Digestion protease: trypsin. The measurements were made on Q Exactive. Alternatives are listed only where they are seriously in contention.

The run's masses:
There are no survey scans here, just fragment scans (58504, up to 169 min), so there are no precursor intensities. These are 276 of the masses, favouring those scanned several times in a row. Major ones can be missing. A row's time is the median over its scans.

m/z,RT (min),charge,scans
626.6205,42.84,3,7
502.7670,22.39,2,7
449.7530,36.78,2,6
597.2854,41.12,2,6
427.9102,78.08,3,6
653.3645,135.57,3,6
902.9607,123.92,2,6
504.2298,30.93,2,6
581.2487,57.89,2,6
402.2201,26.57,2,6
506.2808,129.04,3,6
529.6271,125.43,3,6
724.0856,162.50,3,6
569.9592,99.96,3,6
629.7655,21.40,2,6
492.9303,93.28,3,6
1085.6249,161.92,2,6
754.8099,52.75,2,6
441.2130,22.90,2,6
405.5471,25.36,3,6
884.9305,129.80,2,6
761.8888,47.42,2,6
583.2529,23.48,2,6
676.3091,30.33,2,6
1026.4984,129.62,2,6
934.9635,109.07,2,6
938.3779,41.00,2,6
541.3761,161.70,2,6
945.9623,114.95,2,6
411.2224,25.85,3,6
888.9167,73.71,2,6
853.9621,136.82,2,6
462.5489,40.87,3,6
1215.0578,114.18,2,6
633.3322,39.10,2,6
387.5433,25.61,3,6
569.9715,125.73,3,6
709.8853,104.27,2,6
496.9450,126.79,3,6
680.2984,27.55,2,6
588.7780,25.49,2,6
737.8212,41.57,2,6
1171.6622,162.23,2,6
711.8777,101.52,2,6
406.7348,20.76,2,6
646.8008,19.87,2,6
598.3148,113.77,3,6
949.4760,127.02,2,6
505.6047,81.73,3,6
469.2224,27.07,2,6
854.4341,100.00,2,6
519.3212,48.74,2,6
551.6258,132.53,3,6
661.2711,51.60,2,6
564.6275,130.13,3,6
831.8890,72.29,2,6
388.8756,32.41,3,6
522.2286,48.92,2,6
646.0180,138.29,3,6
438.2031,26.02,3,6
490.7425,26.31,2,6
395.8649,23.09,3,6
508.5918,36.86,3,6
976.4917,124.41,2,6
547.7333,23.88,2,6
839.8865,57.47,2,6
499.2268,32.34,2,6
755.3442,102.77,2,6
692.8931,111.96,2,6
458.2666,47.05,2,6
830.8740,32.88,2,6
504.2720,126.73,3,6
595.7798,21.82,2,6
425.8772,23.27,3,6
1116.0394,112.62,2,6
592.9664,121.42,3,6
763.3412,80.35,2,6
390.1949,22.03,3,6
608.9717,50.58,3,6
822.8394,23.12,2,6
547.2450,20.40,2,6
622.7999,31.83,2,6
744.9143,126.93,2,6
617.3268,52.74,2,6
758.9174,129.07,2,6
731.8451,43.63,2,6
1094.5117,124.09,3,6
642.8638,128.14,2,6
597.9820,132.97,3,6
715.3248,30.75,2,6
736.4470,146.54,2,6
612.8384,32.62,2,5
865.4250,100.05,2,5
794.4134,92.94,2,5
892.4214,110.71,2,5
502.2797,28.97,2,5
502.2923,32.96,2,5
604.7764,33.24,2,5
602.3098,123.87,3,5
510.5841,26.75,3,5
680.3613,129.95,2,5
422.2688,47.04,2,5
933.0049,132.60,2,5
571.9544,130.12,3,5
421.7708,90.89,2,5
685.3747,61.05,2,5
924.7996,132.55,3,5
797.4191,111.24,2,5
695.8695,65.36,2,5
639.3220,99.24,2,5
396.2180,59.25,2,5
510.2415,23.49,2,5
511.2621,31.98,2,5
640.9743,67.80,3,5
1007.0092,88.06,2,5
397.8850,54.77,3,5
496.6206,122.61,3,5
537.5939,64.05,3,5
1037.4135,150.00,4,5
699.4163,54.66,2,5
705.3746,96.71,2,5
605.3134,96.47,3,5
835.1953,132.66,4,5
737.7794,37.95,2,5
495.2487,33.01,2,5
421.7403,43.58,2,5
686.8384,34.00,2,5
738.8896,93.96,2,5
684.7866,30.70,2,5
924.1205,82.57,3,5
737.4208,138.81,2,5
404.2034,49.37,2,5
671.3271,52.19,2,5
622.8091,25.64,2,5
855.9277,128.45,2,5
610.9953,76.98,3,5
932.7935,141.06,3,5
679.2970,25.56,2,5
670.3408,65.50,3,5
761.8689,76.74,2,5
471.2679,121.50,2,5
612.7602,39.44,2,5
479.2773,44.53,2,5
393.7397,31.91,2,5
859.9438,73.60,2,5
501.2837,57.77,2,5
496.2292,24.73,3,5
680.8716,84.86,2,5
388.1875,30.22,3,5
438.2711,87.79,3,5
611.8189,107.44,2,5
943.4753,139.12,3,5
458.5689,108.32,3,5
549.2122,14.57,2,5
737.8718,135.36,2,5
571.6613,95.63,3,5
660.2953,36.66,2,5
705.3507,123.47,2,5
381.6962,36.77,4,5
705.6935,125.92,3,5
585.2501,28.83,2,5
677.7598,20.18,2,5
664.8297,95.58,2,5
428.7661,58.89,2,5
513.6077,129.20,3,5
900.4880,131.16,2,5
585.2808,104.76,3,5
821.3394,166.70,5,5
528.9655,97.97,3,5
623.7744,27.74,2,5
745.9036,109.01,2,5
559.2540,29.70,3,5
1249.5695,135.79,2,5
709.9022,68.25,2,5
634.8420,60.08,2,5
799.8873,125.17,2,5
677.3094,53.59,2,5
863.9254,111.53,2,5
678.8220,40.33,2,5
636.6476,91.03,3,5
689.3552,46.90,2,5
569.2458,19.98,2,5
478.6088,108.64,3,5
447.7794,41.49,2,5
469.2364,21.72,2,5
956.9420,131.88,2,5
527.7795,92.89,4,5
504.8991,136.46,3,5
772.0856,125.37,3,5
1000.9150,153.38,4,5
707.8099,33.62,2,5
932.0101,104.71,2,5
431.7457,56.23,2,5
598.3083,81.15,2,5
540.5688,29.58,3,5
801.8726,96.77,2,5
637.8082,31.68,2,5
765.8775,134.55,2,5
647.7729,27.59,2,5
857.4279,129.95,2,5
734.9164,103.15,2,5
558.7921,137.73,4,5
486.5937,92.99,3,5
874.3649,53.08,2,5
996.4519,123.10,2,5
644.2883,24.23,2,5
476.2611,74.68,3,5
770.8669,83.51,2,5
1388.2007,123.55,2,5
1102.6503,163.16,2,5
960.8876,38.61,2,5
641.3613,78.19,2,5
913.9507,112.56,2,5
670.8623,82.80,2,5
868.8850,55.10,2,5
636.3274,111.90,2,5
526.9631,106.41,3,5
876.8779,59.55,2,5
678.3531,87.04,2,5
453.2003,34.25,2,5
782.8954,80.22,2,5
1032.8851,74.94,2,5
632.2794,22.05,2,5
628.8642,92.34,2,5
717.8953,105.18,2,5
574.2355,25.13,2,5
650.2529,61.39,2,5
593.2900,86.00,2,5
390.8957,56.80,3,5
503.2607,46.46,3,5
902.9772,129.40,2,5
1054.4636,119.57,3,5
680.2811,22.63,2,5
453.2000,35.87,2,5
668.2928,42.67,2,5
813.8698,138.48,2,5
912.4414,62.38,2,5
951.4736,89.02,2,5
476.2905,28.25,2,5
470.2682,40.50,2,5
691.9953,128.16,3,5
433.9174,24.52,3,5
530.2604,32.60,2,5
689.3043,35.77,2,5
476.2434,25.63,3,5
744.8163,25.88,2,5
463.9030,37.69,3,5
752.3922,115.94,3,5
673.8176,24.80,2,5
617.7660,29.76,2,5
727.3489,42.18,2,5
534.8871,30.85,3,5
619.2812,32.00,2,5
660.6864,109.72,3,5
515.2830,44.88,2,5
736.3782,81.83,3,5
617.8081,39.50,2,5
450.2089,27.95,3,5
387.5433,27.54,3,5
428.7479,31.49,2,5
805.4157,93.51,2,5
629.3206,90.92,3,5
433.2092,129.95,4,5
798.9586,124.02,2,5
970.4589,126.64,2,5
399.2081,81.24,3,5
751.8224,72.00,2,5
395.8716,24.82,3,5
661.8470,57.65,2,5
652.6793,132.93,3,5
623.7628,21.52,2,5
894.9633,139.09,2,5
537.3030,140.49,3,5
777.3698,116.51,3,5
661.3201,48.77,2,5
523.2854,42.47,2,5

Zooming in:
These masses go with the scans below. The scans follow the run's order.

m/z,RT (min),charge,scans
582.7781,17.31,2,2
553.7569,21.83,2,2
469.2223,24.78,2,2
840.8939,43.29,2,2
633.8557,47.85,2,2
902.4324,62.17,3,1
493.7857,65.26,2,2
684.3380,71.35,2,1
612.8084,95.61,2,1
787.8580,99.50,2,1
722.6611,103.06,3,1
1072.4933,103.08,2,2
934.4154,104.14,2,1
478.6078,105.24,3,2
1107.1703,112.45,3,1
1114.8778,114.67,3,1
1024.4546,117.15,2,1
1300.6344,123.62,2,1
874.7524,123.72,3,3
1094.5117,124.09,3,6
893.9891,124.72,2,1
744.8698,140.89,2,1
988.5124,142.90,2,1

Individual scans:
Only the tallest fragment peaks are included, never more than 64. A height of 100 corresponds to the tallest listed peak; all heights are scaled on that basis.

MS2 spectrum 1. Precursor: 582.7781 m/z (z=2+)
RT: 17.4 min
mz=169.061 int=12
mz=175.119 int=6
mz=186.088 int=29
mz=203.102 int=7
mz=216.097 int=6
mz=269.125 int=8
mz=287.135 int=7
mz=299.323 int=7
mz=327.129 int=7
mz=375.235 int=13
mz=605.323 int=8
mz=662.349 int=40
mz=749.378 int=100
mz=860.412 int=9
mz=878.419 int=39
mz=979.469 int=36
Fragment ions:
mz,ion
175.119,y1 +R
375.235,y3 +SI
605.323,y5 +TE
662.349,y6 +G
749.378,y7 +S
878.419,y8 +E
979.469,y9 +T
186.088,b2 +AN
287.135,b3 +T
860.412,y8-H2O
169.061,b2-NH3
269.125,b3-H2O
216.097,int. NT
Leading candidate: ANTESGTESIR 0.99

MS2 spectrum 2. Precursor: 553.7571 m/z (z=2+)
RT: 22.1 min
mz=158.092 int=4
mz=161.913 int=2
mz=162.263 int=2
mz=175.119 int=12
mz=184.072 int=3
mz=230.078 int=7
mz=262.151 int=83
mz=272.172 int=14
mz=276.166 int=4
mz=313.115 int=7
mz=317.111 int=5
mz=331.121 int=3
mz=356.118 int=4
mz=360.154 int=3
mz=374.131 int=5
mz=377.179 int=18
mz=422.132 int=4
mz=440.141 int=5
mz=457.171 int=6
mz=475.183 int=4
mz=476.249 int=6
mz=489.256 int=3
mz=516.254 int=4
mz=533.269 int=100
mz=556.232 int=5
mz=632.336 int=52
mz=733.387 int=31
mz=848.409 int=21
Fragment ions:
mz,ion
175.119,y1 +R
262.151,y2 +S
632.336,y5 +EQI
733.387,y6 +T
317.111,b3 +NSD
374.131,b4 +G
475.183,b5 +T
158.092,y1-NH3
184.072,b2-H2O
356.118,b4-H2O
457.171,b5-H2O
Leading candidate: NSDGTEQISR 0.75

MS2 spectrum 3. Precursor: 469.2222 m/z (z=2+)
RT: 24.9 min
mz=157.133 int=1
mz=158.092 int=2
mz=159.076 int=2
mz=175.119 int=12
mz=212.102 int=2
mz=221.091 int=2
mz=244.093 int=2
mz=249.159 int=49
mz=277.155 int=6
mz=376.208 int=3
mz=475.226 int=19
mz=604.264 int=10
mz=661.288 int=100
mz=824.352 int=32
Fragment ions:
mz,ion
175.119,y1 +R
475.226,y4 +GNE
604.264,y5 +E
661.288,y6 +G
824.352,y7 +Y
277.155,b2 +LY
158.092,y1-NH3
249.159,a2
221.091,int. YG
244.093,int. NE
Leading candidate: LYGEGNER 0.99

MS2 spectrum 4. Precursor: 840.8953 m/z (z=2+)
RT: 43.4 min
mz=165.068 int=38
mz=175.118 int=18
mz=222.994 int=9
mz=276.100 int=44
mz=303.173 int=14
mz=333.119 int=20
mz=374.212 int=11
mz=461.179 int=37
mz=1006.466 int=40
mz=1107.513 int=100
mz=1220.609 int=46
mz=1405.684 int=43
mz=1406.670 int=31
Fragment ions:
mz,ion
175.118,y1 +R
303.173,y2 +Q
374.212,y3 +A
1006.466,y9
1107.513,y10 +T
1220.609,y11 +I
1405.684,y13 +GQ
276.100,b2 +M(ox)Q
333.119,b3 +G
461.179,b4 +Q
Leading candidate: M(ox)QGQITSGTNC(cam)IAQR 0.99

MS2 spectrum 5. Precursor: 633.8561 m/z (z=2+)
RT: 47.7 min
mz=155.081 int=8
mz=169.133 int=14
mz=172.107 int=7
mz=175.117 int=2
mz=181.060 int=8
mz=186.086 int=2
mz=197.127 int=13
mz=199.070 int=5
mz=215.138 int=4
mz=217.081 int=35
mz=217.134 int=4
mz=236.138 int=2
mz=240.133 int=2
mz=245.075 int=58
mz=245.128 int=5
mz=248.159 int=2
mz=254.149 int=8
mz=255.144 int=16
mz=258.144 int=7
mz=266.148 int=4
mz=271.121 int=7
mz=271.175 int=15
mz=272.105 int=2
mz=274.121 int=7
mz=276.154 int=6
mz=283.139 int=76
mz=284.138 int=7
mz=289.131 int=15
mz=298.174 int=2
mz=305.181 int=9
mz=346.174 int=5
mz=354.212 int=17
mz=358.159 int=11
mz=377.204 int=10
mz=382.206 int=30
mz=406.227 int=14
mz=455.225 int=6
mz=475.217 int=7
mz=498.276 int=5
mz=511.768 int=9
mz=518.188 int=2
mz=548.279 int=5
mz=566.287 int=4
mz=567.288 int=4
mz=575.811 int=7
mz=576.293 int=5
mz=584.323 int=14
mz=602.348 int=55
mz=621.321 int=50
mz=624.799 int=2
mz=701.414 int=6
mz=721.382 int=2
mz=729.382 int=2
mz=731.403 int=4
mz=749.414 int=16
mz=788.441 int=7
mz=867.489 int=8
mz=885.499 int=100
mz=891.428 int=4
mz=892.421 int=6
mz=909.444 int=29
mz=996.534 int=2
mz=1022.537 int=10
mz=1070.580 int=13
Fragment ions:
mz,ion
248.159,y2 +TK
305.181,y3 +G
406.227,y4 +T
602.348,y6 +PV
701.414,y7 +V
788.441,y8 +S
885.499,y9 +P
1070.580,y11 +GQ
584.323,y12^2 +P
197.127,b2 +VP
254.149,b3 +G
382.206,b4 +Q
566.287,b6 +PS
867.489,y9-H2O
996.534,y10-NH3
498.276,y10-H2O^2
575.811,y12-NH3^2
236.138,b3-H2O
548.279,b6-H2O
169.133,a2
354.212,a4
240.133,int. VTG-H2O
258.144,int. VTG
283.139,int. PGQ
298.174,int. PVT
Leading candidate: VPGQPSVPVTGTK 0.99

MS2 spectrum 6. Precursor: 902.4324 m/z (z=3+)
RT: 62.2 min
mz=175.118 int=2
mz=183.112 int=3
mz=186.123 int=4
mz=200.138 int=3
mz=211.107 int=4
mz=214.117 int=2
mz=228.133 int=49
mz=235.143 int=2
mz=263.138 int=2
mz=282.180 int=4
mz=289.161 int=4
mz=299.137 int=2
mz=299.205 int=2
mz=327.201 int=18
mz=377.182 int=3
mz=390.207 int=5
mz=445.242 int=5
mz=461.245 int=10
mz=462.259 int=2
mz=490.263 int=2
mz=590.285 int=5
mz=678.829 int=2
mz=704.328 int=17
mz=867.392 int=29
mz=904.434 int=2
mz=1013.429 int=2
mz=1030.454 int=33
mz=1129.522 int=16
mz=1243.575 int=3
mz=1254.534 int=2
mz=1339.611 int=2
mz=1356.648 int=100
Fragment ions: none
Leading candidate: unassigned

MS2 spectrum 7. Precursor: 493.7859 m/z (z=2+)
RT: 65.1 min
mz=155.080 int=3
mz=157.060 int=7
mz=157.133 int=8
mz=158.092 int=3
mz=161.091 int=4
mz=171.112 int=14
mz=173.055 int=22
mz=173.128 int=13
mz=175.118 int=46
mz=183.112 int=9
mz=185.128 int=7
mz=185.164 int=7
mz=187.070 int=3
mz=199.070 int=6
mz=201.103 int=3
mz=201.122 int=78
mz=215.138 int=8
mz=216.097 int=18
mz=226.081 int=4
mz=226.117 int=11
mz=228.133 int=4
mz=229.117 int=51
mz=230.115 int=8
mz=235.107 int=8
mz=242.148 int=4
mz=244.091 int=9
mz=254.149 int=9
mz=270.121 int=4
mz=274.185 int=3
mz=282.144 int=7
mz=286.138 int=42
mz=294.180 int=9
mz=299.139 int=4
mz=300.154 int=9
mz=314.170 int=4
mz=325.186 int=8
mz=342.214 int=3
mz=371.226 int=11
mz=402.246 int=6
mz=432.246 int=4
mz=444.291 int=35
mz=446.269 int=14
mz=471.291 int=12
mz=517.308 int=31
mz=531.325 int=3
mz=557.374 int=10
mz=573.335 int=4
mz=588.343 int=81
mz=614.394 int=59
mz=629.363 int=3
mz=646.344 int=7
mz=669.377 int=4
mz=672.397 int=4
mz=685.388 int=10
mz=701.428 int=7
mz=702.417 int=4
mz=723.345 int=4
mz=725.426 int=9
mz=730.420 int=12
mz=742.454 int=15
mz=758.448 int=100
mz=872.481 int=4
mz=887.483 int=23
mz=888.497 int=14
Fragment ions:
mz,ion
175.118,y1 +R
446.269,y4 +SLA
517.308,y5 +A
588.343,y6 +A
701.428,y7 +I
758.448,y8 +G
887.483,y9 +E
229.117,b2 +VE
286.138,b3 +G
158.092,y1-NH3
342.214,y3-NH3
201.122,a2
157.133,int. IA-CO
171.112,int. GI
185.128,int. IA
187.070,int. EG
242.148,int. GIA
282.144,int. EGI-H2O
300.154,int. EGI
Leading candidate: VEGIAASLAR 0.99

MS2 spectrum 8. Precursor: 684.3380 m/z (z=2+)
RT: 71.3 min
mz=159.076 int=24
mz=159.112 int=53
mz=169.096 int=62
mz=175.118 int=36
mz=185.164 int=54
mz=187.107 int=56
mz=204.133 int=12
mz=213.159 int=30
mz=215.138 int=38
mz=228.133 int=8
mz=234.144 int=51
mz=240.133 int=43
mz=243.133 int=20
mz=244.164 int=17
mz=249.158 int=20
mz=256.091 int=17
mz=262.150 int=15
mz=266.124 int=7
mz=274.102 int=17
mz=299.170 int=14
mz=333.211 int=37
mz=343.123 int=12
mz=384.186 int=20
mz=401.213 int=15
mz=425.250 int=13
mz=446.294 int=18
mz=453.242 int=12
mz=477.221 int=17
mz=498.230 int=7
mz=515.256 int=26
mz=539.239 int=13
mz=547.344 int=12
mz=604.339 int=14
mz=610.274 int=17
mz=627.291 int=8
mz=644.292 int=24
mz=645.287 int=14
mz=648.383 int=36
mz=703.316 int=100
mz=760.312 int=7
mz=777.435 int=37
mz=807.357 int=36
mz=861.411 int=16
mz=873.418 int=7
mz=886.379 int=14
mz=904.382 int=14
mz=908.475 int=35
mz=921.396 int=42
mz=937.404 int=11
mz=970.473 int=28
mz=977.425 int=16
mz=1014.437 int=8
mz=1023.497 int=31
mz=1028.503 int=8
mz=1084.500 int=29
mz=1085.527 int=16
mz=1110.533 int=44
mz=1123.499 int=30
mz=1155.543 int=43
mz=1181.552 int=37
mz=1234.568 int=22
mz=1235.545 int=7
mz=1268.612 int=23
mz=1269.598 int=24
Fragment ions:
mz,ion
234.144,y2 +SK
333.211,y3 +V
446.294,y4 +I
547.344,y5 +T
648.383,y6 +T
777.435,y7 +E
908.475,y8 +M
1023.497,y9 +D
1110.533,y10 +S
1181.552,y11 +A
1268.612,y12 +S
187.107,b2 +VS
169.096,b2-H2O
240.133,b3-H2O
904.382,b9-H2O
159.112,a2
256.091,int. ASD-H2O
274.102,int. ASD
Leading candidate: VSASDMETTIVSK 0.99

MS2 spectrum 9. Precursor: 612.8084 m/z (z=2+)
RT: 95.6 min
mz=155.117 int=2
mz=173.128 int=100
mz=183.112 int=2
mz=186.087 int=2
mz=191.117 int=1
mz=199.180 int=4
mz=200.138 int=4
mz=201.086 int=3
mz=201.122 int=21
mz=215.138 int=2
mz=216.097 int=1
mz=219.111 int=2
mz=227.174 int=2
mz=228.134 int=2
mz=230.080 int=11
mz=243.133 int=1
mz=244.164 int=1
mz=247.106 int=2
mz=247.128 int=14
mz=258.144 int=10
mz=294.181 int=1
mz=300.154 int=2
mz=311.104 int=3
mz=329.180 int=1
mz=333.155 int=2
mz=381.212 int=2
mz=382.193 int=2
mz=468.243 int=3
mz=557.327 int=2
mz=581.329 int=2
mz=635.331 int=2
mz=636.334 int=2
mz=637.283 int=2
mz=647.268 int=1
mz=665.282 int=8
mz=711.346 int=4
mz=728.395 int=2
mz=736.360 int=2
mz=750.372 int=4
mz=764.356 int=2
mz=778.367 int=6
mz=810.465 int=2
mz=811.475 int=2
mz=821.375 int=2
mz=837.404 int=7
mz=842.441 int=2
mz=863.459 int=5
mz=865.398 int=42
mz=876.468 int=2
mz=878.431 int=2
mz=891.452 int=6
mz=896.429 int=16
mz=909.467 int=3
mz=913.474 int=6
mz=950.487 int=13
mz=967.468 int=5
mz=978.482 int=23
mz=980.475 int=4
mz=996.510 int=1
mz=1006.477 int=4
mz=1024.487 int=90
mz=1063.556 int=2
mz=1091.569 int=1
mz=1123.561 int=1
Fragment ions:
mz,ion
247.128,y2 +LD
711.346,y6
896.429,y8 +GQ
967.468,y9 +A
1024.487,y10 +G
1123.561,y11 +V
201.122,b2 +TV
258.144,b3 +G
329.180,b4 +A
865.398,b9
978.482,b10 +I
1091.569,b11 +L
1006.477,y10-H2O
183.112,b2-H2O
173.128,a2
837.404,a9
950.487,a10
186.087,int. GQ
199.180,int. IL-CO
200.138,int. QV-CO
227.174,int. IL
228.134,int. QV
Leading candidate: TVGAGQVTEILD with a sodium ion in place of a proton (+21.982 Da) (unlocalised) 0.90

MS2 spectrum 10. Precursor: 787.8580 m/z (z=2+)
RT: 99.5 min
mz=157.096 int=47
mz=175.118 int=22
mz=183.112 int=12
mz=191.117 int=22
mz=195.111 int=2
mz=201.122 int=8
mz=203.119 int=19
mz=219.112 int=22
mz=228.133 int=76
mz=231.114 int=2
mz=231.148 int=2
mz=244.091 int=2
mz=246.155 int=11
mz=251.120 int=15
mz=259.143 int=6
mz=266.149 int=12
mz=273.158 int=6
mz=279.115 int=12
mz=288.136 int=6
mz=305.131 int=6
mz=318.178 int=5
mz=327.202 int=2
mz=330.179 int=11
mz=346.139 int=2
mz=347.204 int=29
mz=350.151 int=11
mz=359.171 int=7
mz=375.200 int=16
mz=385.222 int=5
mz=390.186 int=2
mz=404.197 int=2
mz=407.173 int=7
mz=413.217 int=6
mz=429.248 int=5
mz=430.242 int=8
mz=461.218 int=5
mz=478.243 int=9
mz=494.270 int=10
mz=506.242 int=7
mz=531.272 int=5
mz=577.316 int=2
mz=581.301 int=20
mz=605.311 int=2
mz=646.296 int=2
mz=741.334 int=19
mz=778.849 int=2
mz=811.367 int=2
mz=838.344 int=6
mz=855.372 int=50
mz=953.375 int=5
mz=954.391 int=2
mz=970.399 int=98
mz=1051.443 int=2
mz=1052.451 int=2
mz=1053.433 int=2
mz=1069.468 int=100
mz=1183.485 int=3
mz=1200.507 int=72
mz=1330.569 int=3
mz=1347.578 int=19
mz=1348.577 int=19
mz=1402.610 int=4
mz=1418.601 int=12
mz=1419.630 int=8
Fragment ions:
mz,ion
175.118,y1 +R
246.155,y2 +A
347.204,y3 +T
741.334,y6 +C(triox)SR
855.372,y7 +N
970.399,y8 +D
1069.468,y9 +V
1200.507,y10 +M
1347.578,y11 +F
1418.601,y12 +A
157.096,b2 +GV
228.133,b3 +A
375.200,b4 +F
506.242,b5 +M
605.311,b6 +V
330.179,y3-NH3
838.344,y7-NH3
953.375,y8-NH3
1051.443,y9-H2O
1052.451,y9-NH3
1183.485,y10-NH3
577.316,a6
778.849,prec-H2O^2
191.117,int. AF-CO
203.119,int. MV-CO
219.112,int. AF
231.114,int. MV
251.120,int. FM-CO
279.115,int. FM
318.178,int. VAF
350.151,int. AFM
1348.577,y11 iso1
Leading candidate: GVAFMVDNC(triox)SRTAR 0.85

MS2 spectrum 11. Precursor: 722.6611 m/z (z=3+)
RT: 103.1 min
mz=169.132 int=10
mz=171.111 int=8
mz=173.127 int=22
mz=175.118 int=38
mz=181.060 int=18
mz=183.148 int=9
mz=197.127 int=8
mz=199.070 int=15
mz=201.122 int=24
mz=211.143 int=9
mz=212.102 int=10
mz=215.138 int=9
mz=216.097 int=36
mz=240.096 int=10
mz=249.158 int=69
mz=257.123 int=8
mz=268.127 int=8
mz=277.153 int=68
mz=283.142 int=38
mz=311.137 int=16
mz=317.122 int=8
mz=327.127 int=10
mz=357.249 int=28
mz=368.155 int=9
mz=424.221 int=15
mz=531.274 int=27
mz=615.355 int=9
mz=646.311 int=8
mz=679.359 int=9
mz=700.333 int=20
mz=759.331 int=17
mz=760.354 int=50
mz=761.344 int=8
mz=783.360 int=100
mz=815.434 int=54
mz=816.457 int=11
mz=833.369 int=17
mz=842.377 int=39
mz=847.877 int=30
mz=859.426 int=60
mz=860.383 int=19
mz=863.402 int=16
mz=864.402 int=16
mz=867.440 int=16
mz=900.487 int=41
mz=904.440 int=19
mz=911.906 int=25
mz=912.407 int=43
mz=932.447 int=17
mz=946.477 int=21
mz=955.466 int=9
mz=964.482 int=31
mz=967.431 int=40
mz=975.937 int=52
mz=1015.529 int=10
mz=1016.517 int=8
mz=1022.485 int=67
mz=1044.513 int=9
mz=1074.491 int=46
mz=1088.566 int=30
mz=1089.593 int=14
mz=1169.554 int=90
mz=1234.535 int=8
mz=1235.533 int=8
Fragment ions:
mz,ion
175.118,y1 +R
700.333,y5
863.402,y6 +Y
1074.491,y8 +PN
1234.535,y9 +C(cam)
847.877,y13^2
911.906,y14^2 +Q
975.937,y15^2 +Q
216.097,b2 +SQ
833.369,b7
932.447,b8 +V
967.431,y15-NH3^2
199.070,b2-NH3
327.127,b3-NH3
904.440,a8
864.402,y6 iso1
912.407,y14^2 iso1
1235.533,y9 iso1
Leading candidate: SQQQEPLVC(cam)PNYQSYFR + a sodium ion in place of a proton (+21.982 Da) (site open) 0.90

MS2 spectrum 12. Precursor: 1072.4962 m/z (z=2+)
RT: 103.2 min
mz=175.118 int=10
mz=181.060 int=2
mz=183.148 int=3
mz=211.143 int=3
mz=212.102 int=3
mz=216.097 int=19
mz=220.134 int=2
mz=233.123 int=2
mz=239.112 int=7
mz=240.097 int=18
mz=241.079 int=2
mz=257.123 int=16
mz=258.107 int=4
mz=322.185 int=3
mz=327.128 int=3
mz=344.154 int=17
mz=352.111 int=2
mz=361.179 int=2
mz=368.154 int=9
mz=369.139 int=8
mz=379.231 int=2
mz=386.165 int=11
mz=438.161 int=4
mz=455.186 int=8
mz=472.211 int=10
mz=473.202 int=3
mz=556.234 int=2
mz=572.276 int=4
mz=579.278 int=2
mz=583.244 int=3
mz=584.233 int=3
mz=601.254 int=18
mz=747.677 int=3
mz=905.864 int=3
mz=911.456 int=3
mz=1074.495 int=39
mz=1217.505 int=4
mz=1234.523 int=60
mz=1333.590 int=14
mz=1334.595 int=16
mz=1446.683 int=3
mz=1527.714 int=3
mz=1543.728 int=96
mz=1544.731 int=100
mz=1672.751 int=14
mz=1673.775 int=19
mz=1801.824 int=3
Compared with scan 11, the neutral mass is about 21.98 Da lighter. Recurring here: scan 11's b2, y1, y8 and y9.
Fragment ions:
mz,ion
175.118,y1 +R
322.185,y2 +F
572.276,y4 +SY
1074.495,y8
1234.523,y9 +C(cam)
1333.590,y10 +V
1446.683,y11 +L
1543.728,y12 +P
216.097,b2 +SQ
344.154,b3 +Q
472.211,b4 +Q
601.254,b5 +E
1217.505,y9-NH3
327.128,b3-NH3
455.186,b4-NH3
583.244,b5-H2O
584.233,b5-NH3
183.148,int. PL-CO
211.143,int. PL
212.102,int. PN
240.097,int. QE-H2O
257.123,int. QQ
258.107,int. QE
368.154,int. QQE-H2O
386.165,int. QQE
1334.595,y10 iso1
1544.731,y12 iso1
Leading candidate: SQQQEPLVC(cam)PNYQSYFR 0.99

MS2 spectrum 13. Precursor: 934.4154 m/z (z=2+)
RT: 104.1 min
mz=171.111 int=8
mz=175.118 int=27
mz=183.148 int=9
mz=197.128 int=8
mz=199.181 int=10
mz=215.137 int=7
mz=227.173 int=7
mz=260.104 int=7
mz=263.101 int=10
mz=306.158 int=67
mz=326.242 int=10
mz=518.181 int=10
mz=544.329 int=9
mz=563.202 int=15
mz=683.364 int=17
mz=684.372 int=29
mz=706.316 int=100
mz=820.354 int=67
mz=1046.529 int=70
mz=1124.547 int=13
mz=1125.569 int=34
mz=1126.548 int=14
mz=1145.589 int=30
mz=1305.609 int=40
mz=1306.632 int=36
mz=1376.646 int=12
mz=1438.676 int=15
Fragment ions:
mz,ion
175.118,y1 +R
306.158,y2 +M
706.316,y6
820.354,y7 +N
1046.529,y9 +LL
1145.589,y10 +V
1305.609,y11 +C(cam)
1376.646,y12 +A
263.101,b2 +FD
563.202,b5 +DNA
199.181,int. LL-CO
227.173,int. LL
260.104,int. C(cam)V
326.242,int. VLL
Leading candidate: FDDNAC(cam)VLLNPTSDMR 0.99

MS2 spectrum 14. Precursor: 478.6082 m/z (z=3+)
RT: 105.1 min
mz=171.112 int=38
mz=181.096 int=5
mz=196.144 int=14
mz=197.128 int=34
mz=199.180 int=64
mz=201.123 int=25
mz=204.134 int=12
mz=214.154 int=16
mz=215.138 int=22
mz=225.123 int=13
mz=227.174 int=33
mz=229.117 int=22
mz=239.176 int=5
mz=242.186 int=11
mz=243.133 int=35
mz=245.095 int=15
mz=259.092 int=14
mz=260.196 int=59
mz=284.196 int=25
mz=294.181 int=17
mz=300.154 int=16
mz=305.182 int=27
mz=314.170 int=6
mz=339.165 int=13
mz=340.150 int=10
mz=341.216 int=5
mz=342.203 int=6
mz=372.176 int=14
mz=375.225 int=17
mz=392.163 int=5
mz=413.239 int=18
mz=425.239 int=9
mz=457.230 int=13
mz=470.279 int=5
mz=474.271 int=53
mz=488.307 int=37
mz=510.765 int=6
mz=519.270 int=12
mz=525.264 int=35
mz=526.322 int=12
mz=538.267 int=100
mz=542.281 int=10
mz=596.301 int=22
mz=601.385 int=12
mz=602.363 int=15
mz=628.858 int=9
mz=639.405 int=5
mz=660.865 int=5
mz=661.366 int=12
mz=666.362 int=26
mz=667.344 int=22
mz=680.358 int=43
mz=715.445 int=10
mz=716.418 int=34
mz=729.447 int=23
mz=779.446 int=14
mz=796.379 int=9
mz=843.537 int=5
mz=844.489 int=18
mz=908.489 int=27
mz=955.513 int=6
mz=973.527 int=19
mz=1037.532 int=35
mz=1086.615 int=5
Fragment ions: none
Leading candidate: unassigned

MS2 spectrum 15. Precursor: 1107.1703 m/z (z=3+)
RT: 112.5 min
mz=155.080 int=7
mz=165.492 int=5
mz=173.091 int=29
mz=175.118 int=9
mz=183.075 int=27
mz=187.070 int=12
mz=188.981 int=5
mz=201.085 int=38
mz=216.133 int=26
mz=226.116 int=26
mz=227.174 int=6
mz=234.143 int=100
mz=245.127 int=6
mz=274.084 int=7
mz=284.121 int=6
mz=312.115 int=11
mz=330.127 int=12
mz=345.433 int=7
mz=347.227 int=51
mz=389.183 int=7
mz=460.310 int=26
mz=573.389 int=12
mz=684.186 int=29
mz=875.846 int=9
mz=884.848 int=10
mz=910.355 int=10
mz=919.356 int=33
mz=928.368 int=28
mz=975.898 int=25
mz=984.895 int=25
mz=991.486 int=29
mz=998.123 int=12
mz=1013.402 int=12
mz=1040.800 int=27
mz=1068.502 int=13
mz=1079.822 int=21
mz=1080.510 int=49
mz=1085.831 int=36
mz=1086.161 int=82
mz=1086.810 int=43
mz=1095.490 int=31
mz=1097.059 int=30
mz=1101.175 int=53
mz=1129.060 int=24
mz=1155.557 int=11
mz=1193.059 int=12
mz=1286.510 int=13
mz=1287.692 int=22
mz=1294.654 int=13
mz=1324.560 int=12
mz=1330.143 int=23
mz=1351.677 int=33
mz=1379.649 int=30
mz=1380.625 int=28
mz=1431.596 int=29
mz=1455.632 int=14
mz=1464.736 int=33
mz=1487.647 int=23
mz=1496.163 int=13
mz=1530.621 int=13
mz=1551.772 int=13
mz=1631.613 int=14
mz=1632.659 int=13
Fragment ions:
mz,ion
234.143,y2 +SK
347.227,y3 +I
460.310,y4 +L
573.389,y5 +L
1294.654,y14
1351.677,y15 +G
201.085,b2 +EA
330.127,b3 +E
684.186,b6 +GC(cam)D(na)
1631.613,b14
884.848,b15^2 +H
928.368,b16^2 +S
984.895,b17^2 +L
216.133,y2-H2O
183.075,b2-H2O
312.115,b3-H2O
875.846,b15-H2O^2
919.356,b16-H2O^2
975.898,b17-H2O^2
1286.510,b25-NH3^2
173.091,a2
1085.831,prec-CH4SO^3
187.070,int. EG
227.174,int. LL
1086.161,prec-CH4SO^3 iso1
Leading candidate: EAEGC(cam)DC(cam)LQGFQLTHSLGGGTGSGM(ox)GTLLISK, carrying a sodium ion in place of a proton (+21.982 Da) at an undetermined site 0.40

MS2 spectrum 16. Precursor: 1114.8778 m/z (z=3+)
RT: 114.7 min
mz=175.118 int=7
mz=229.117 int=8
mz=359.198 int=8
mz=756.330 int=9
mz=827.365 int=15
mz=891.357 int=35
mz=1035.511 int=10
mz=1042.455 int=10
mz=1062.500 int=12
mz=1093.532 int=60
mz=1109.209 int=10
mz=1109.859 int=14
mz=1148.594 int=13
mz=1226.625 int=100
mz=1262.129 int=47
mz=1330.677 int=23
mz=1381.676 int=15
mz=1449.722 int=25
Fragment ions:
mz,ion
175.118,y1 +R
359.198,y3 +SP
1035.511,y9
1148.594,y10 +I
1226.625,y24^2
1262.129,y25^2 +A
1330.677,y26^2 +H
891.357,b8
827.365,b8-CH4SO
1093.532,prec-CH4SO^3
Leading candidate: AAEYM(ox)THAPLGSLNSVGGVATEINSVNYVSPR plus a sodium ion in place of a proton (+21.982 Da), site not determined 0.40

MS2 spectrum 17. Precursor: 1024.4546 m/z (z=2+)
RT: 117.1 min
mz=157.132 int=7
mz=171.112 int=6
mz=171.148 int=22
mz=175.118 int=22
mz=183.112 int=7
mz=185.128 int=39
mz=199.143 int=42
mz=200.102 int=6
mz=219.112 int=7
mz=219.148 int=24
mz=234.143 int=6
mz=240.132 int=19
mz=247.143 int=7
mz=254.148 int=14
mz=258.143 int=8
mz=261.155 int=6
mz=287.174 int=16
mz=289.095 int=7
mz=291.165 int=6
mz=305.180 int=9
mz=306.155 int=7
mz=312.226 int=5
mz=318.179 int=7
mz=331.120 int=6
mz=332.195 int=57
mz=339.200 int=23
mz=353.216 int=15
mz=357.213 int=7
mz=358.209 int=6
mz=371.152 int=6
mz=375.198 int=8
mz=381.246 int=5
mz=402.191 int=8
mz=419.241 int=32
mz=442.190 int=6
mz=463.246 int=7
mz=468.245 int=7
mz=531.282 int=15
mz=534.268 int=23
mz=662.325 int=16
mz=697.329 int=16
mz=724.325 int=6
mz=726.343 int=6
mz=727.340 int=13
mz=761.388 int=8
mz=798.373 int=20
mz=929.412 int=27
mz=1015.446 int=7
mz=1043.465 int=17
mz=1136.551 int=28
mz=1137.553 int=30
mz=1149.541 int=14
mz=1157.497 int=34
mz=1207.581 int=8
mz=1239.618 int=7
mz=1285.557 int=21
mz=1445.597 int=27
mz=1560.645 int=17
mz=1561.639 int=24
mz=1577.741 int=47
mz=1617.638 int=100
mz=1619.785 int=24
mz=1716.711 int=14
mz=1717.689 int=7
Fragment ions:
mz,ion
175.118,y1 +R
306.155,y2 +M
419.241,y3 +L
534.268,y4 +D
697.329,y5 +Y
798.373,y6 +T
929.412,y7 +M
1043.465,y8 +N
1157.497,y9 +N
1285.557,y10 +Q
1445.597,y11 +C(cam)
1617.638,y13 +GD
1716.711,y14 +V
185.128,b2 +LA
332.195,b3 +F
157.132,a2
1015.446,prec-H2O^2
219.112,int. AF
219.148,int. FV-CO
247.143,int. FV
289.095,int. C(cam)Q
318.179,int. AFV
375.198,int. AFVG
Leading candidate: LAFVGDC(cam)QNNMTYDLMR 0.99

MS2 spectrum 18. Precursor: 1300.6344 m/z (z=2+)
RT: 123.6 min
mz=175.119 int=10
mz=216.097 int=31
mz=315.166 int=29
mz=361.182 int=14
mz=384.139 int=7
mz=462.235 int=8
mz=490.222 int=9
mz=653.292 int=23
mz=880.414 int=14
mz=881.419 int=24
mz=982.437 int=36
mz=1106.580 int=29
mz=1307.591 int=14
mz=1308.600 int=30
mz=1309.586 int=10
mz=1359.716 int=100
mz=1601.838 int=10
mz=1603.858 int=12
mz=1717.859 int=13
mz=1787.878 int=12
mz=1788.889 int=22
Fragment ions:
mz,ion
175.119,y1 +R
361.182,y3 +GE
490.222,y4 +E
653.292,y5 +Y
880.414,y7 +QV
1106.580,y9 +LI
1359.716,y12 +PGV
1601.838,y14 +NQ
1787.878,y16 +AD
216.097,b2 +SQ
315.166,b3 +V
462.235,b4 +F
1788.889,y16 iso1
Leading candidate: SQVFSTYADNQPGVLIQVYEGER 0.99

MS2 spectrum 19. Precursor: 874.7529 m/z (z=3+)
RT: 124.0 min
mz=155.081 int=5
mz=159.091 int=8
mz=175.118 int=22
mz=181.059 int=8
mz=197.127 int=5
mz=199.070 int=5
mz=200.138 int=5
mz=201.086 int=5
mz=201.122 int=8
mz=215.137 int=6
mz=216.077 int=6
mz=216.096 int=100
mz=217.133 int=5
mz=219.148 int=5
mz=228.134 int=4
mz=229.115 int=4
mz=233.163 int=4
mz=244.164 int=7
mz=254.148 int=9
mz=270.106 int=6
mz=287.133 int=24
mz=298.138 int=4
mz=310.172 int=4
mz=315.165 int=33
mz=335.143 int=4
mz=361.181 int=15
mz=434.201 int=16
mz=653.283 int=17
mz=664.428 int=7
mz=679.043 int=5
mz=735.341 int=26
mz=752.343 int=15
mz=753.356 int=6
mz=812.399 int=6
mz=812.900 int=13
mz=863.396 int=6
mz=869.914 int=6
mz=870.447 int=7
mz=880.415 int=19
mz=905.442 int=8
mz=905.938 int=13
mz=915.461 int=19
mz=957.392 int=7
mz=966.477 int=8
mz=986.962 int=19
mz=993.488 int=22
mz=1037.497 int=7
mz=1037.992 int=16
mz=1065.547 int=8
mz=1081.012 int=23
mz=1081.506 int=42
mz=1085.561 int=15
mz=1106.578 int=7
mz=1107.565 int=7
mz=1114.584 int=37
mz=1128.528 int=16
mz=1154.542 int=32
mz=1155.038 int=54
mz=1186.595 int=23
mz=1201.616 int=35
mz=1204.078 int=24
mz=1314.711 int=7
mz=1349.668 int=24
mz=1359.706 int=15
Compared with scan 18, the neutral mass is about 21.98 Da heavier. Shared peaks include scan 18's b2, b3, y1, y3, y5, y7, y9 and y12.
Fragment ions:
mz,ion
175.118,y1 +R
361.181,y3 +GE
653.283,y5 +YE
752.343,y6 +V
880.415,y7 +Q
993.488,y8 +I
1106.578,y9 +L
1359.706,y12 +PGV
869.914,y15^2 +D(na)NQ
905.442,y16^2 +A
986.962,y17^2 +Y
1037.497,y18^2 +T
1081.012,y19^2 +S
1154.542,y20^2 +F
1204.078,y21^2 +V
216.096,b2 +SQ
315.165,b3 +V
287.133,y2-NH3
735.341,y6-NH3
863.396,y7-NH3
199.070,b2-NH3
298.138,b3-NH3
155.081,int. PG
200.138,int. QV-CO
228.134,int. QV
254.148,int. PGV
905.938,y16^2 iso1
1037.992,y18^2 iso1
1081.506,y19^2 iso1
1155.038,y20^2 iso1
Leading candidate: SQVFSTYADNQPGVLIQVYEGER with a sodium ion in place of a proton (+21.982 Da) (unlocalised) 0.90

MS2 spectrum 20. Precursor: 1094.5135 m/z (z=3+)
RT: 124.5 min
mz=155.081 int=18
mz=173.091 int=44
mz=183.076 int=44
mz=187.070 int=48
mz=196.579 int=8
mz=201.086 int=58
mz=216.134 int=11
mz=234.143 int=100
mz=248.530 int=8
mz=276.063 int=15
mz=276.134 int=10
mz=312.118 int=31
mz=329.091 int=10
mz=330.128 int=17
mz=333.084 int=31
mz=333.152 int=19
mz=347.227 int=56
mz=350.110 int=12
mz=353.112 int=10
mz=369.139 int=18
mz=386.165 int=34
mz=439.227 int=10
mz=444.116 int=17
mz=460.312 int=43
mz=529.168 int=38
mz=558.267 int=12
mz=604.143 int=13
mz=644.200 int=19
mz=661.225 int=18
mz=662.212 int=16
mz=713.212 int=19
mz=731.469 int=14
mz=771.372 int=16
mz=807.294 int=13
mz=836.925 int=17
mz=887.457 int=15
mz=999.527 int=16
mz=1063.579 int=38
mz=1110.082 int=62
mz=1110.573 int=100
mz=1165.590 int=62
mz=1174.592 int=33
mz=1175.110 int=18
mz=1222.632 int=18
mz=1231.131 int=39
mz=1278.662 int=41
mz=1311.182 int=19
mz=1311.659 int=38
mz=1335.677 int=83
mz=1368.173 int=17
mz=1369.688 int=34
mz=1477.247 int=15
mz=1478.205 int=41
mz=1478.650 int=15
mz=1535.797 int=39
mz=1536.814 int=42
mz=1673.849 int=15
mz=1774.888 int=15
Fragment ions:
mz,ion
234.143,y2 +SK
347.227,y3 +I
460.312,y4 +L
731.469,y7 +GTL
1063.579,y11
1278.662,y14 +GGT
1335.677,y15 +G
1535.797,y17 +SL
836.925,y18^2 +H
887.457,y19^2 +T
1110.082,y23^2
1368.173,y27^2
201.086,b2 +EA
330.128,b3 +E
662.212,b6 +GC(cam)D
216.134,y2-H2O
999.527,y21-NH3^2
1165.590,y24-NH3^2
183.076,b2-H2O
312.118,b3-H2O
369.139,b4-H2O
529.168,b5-H2O
644.200,b6-H2O
173.091,a2
187.070,int. EG
276.063,int. C(cam)D
276.134,int. FQ
333.084,int. GC(cam)D
333.152,int. QGF
439.227,int. LTHS
1536.814,y17 iso1
Leading candidate: EAEGC(cam)DC(cam)LQGFQLTHSLGGGTGSGMGTLLISK 0.90

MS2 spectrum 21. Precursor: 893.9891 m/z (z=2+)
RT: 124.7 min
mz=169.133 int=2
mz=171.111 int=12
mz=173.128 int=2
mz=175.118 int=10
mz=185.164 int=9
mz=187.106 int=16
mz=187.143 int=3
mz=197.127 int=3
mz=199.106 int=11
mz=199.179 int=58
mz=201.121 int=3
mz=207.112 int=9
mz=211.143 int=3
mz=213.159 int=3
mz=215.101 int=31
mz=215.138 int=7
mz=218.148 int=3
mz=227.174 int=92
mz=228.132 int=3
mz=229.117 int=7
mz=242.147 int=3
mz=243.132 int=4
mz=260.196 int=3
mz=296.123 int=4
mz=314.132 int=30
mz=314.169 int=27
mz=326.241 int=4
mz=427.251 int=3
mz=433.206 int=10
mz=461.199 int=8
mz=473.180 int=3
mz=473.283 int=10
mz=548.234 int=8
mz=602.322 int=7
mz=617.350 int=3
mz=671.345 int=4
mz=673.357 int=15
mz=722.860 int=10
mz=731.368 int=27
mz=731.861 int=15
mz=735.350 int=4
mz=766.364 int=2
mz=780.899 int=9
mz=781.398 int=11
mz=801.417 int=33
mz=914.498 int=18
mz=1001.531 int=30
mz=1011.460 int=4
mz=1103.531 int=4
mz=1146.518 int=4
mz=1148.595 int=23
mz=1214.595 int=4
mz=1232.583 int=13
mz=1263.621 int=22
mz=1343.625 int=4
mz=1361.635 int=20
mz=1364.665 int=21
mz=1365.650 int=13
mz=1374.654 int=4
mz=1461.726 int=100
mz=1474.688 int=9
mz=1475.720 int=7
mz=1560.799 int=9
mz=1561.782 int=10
Fragment ions:
mz,ion
175.118,y1 +R
473.283,y4 +NAL
602.322,y5 +E
673.357,y6 +A
801.417,y7 +Q
914.498,y8 +I
1001.531,y9 +S
1148.595,y10 +F
1263.621,y11 +D
1364.665,y12 +T
1461.726,y13 +P
731.368,y13^2
1560.799,y14 +V
780.899,y14^2
227.174,b2 +II
326.241,b3 +V
722.860,y13-NH3^2
199.179,a2
169.133,int. VP-CO
171.111,int. PT-CO
173.128,int. SI-CO
185.164,int. IV-CO
197.127,int. VP
199.106,int. PT
201.121,int. SI
213.159,int. IV
242.147,int. IQ
296.123,int. PTD-H2O
314.132,int. PTD
461.199,int. PTDF
548.234,int. PTDFS
781.398,y14^2 iso1
Leading candidate: IIVPTDFSIQAENALR 0.99

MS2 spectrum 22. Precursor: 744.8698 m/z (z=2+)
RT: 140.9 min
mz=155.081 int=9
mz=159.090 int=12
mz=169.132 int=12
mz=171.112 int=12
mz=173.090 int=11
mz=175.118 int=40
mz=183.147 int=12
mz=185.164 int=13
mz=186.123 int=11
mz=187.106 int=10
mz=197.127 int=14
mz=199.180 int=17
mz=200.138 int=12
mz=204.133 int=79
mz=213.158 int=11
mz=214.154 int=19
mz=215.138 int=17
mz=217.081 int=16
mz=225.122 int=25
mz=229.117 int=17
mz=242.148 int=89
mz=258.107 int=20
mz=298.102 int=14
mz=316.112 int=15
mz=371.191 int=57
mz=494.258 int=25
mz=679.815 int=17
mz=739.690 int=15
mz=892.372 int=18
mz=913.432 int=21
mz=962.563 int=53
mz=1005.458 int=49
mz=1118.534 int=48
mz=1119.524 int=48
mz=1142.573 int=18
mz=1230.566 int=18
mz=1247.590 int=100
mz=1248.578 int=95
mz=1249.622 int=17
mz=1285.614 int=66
Fragment ions:
mz,ion
204.133,y2 +GK
892.372,y7
1005.458,y8 +L
1118.534,y9 +L
1247.590,y10 +E
242.148,b2 +IQ
371.191,b3 +E
1285.614,b10
186.123,y2-H2O
187.106,y2-NH3
1230.566,y10-NH3
679.815,y11-NH3^2
225.122,b2-NH3
214.154,a2
258.107,int. QE
Leading candidate: IQELLQEFFDGK with a sodium ion in place of a proton (+21.982 Da); the site is not settled 0.40

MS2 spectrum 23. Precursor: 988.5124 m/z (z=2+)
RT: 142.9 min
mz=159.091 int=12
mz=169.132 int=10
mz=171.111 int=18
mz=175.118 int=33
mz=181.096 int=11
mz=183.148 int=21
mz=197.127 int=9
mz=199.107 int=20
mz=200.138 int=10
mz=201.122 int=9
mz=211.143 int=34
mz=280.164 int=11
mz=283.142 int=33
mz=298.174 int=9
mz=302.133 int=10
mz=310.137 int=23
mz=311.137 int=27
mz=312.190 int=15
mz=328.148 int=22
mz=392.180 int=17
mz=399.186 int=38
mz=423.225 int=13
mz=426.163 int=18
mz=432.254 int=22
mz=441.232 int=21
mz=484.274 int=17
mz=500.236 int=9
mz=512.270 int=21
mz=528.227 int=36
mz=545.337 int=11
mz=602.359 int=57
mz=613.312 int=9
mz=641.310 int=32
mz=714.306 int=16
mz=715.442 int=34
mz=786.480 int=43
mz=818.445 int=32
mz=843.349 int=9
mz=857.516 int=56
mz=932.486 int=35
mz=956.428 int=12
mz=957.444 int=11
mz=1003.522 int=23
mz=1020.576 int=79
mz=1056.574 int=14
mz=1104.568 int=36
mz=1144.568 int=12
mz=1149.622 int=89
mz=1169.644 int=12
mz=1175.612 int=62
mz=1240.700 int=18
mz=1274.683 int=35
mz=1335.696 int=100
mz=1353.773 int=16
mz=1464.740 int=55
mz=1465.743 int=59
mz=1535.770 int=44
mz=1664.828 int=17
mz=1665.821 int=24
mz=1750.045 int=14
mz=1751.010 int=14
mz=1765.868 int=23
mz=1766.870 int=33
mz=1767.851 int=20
Fragment ions: none
Leading candidate: unknown

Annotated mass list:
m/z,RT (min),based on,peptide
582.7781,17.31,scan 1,ANTESGTESIR
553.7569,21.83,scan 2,NSDGTEQISR (uncertain)
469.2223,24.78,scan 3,LYGEGNER
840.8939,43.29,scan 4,M(ox)QGQITSGTNC(cam)IAQR
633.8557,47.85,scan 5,VPGQPSVPVTGTK
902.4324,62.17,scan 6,no label
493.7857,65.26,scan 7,VEGIAASLAR
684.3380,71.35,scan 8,VSASDMETTIVSK
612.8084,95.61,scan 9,"TVGAGQVTEILD, carrying a sodium ion in place of a proton (+21.982 Da) at an undetermined site"
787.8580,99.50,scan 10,GVAFMVDNC(triox)SRTAR
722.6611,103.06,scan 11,SQQQEPLVC(cam)PNYQSYFR with a sodium ion in place of a proton (+21.982 Da) (unlocalised)
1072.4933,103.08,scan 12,SQQQEPLVC(cam)PNYQSYFR
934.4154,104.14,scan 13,FDDNAC(cam)VLLNPTSDMR
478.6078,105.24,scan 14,no label
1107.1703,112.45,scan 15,"EAEGC(cam)DC(cam)LQGFQLTHSLGGGTGSGM(ox)GTLLISK, carrying a sodium ion in place of a proton (+21.982 Da) at an undetermined site (only a guess)"
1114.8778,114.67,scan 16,AAEYM(ox)THAPLGSLNSVGGVATEINSVNYVSPR + a sodium ion in place of a proton (+21.982 Da) (site open) (only a guess)
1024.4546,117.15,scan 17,LAFVGDC(cam)QNNMTYDLMR
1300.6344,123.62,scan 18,SQVFSTYADNQPGVLIQVYEGER
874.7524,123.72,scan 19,"SQVFSTYADNQPGVLIQVYEGER, carrying a sodium ion in place of a proton (+21.982 Da) at an undetermined site"
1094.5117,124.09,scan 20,EAEGC(cam)DC(cam)LQGFQLTHSLGGGTGSGMGTLLISK
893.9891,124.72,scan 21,IIVPTDFSIQAENALR
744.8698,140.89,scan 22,IQELLQEFFDGK + a sodium ion in place of a proton (+21.982 Da) (site open) (only a guess)
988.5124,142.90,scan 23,no label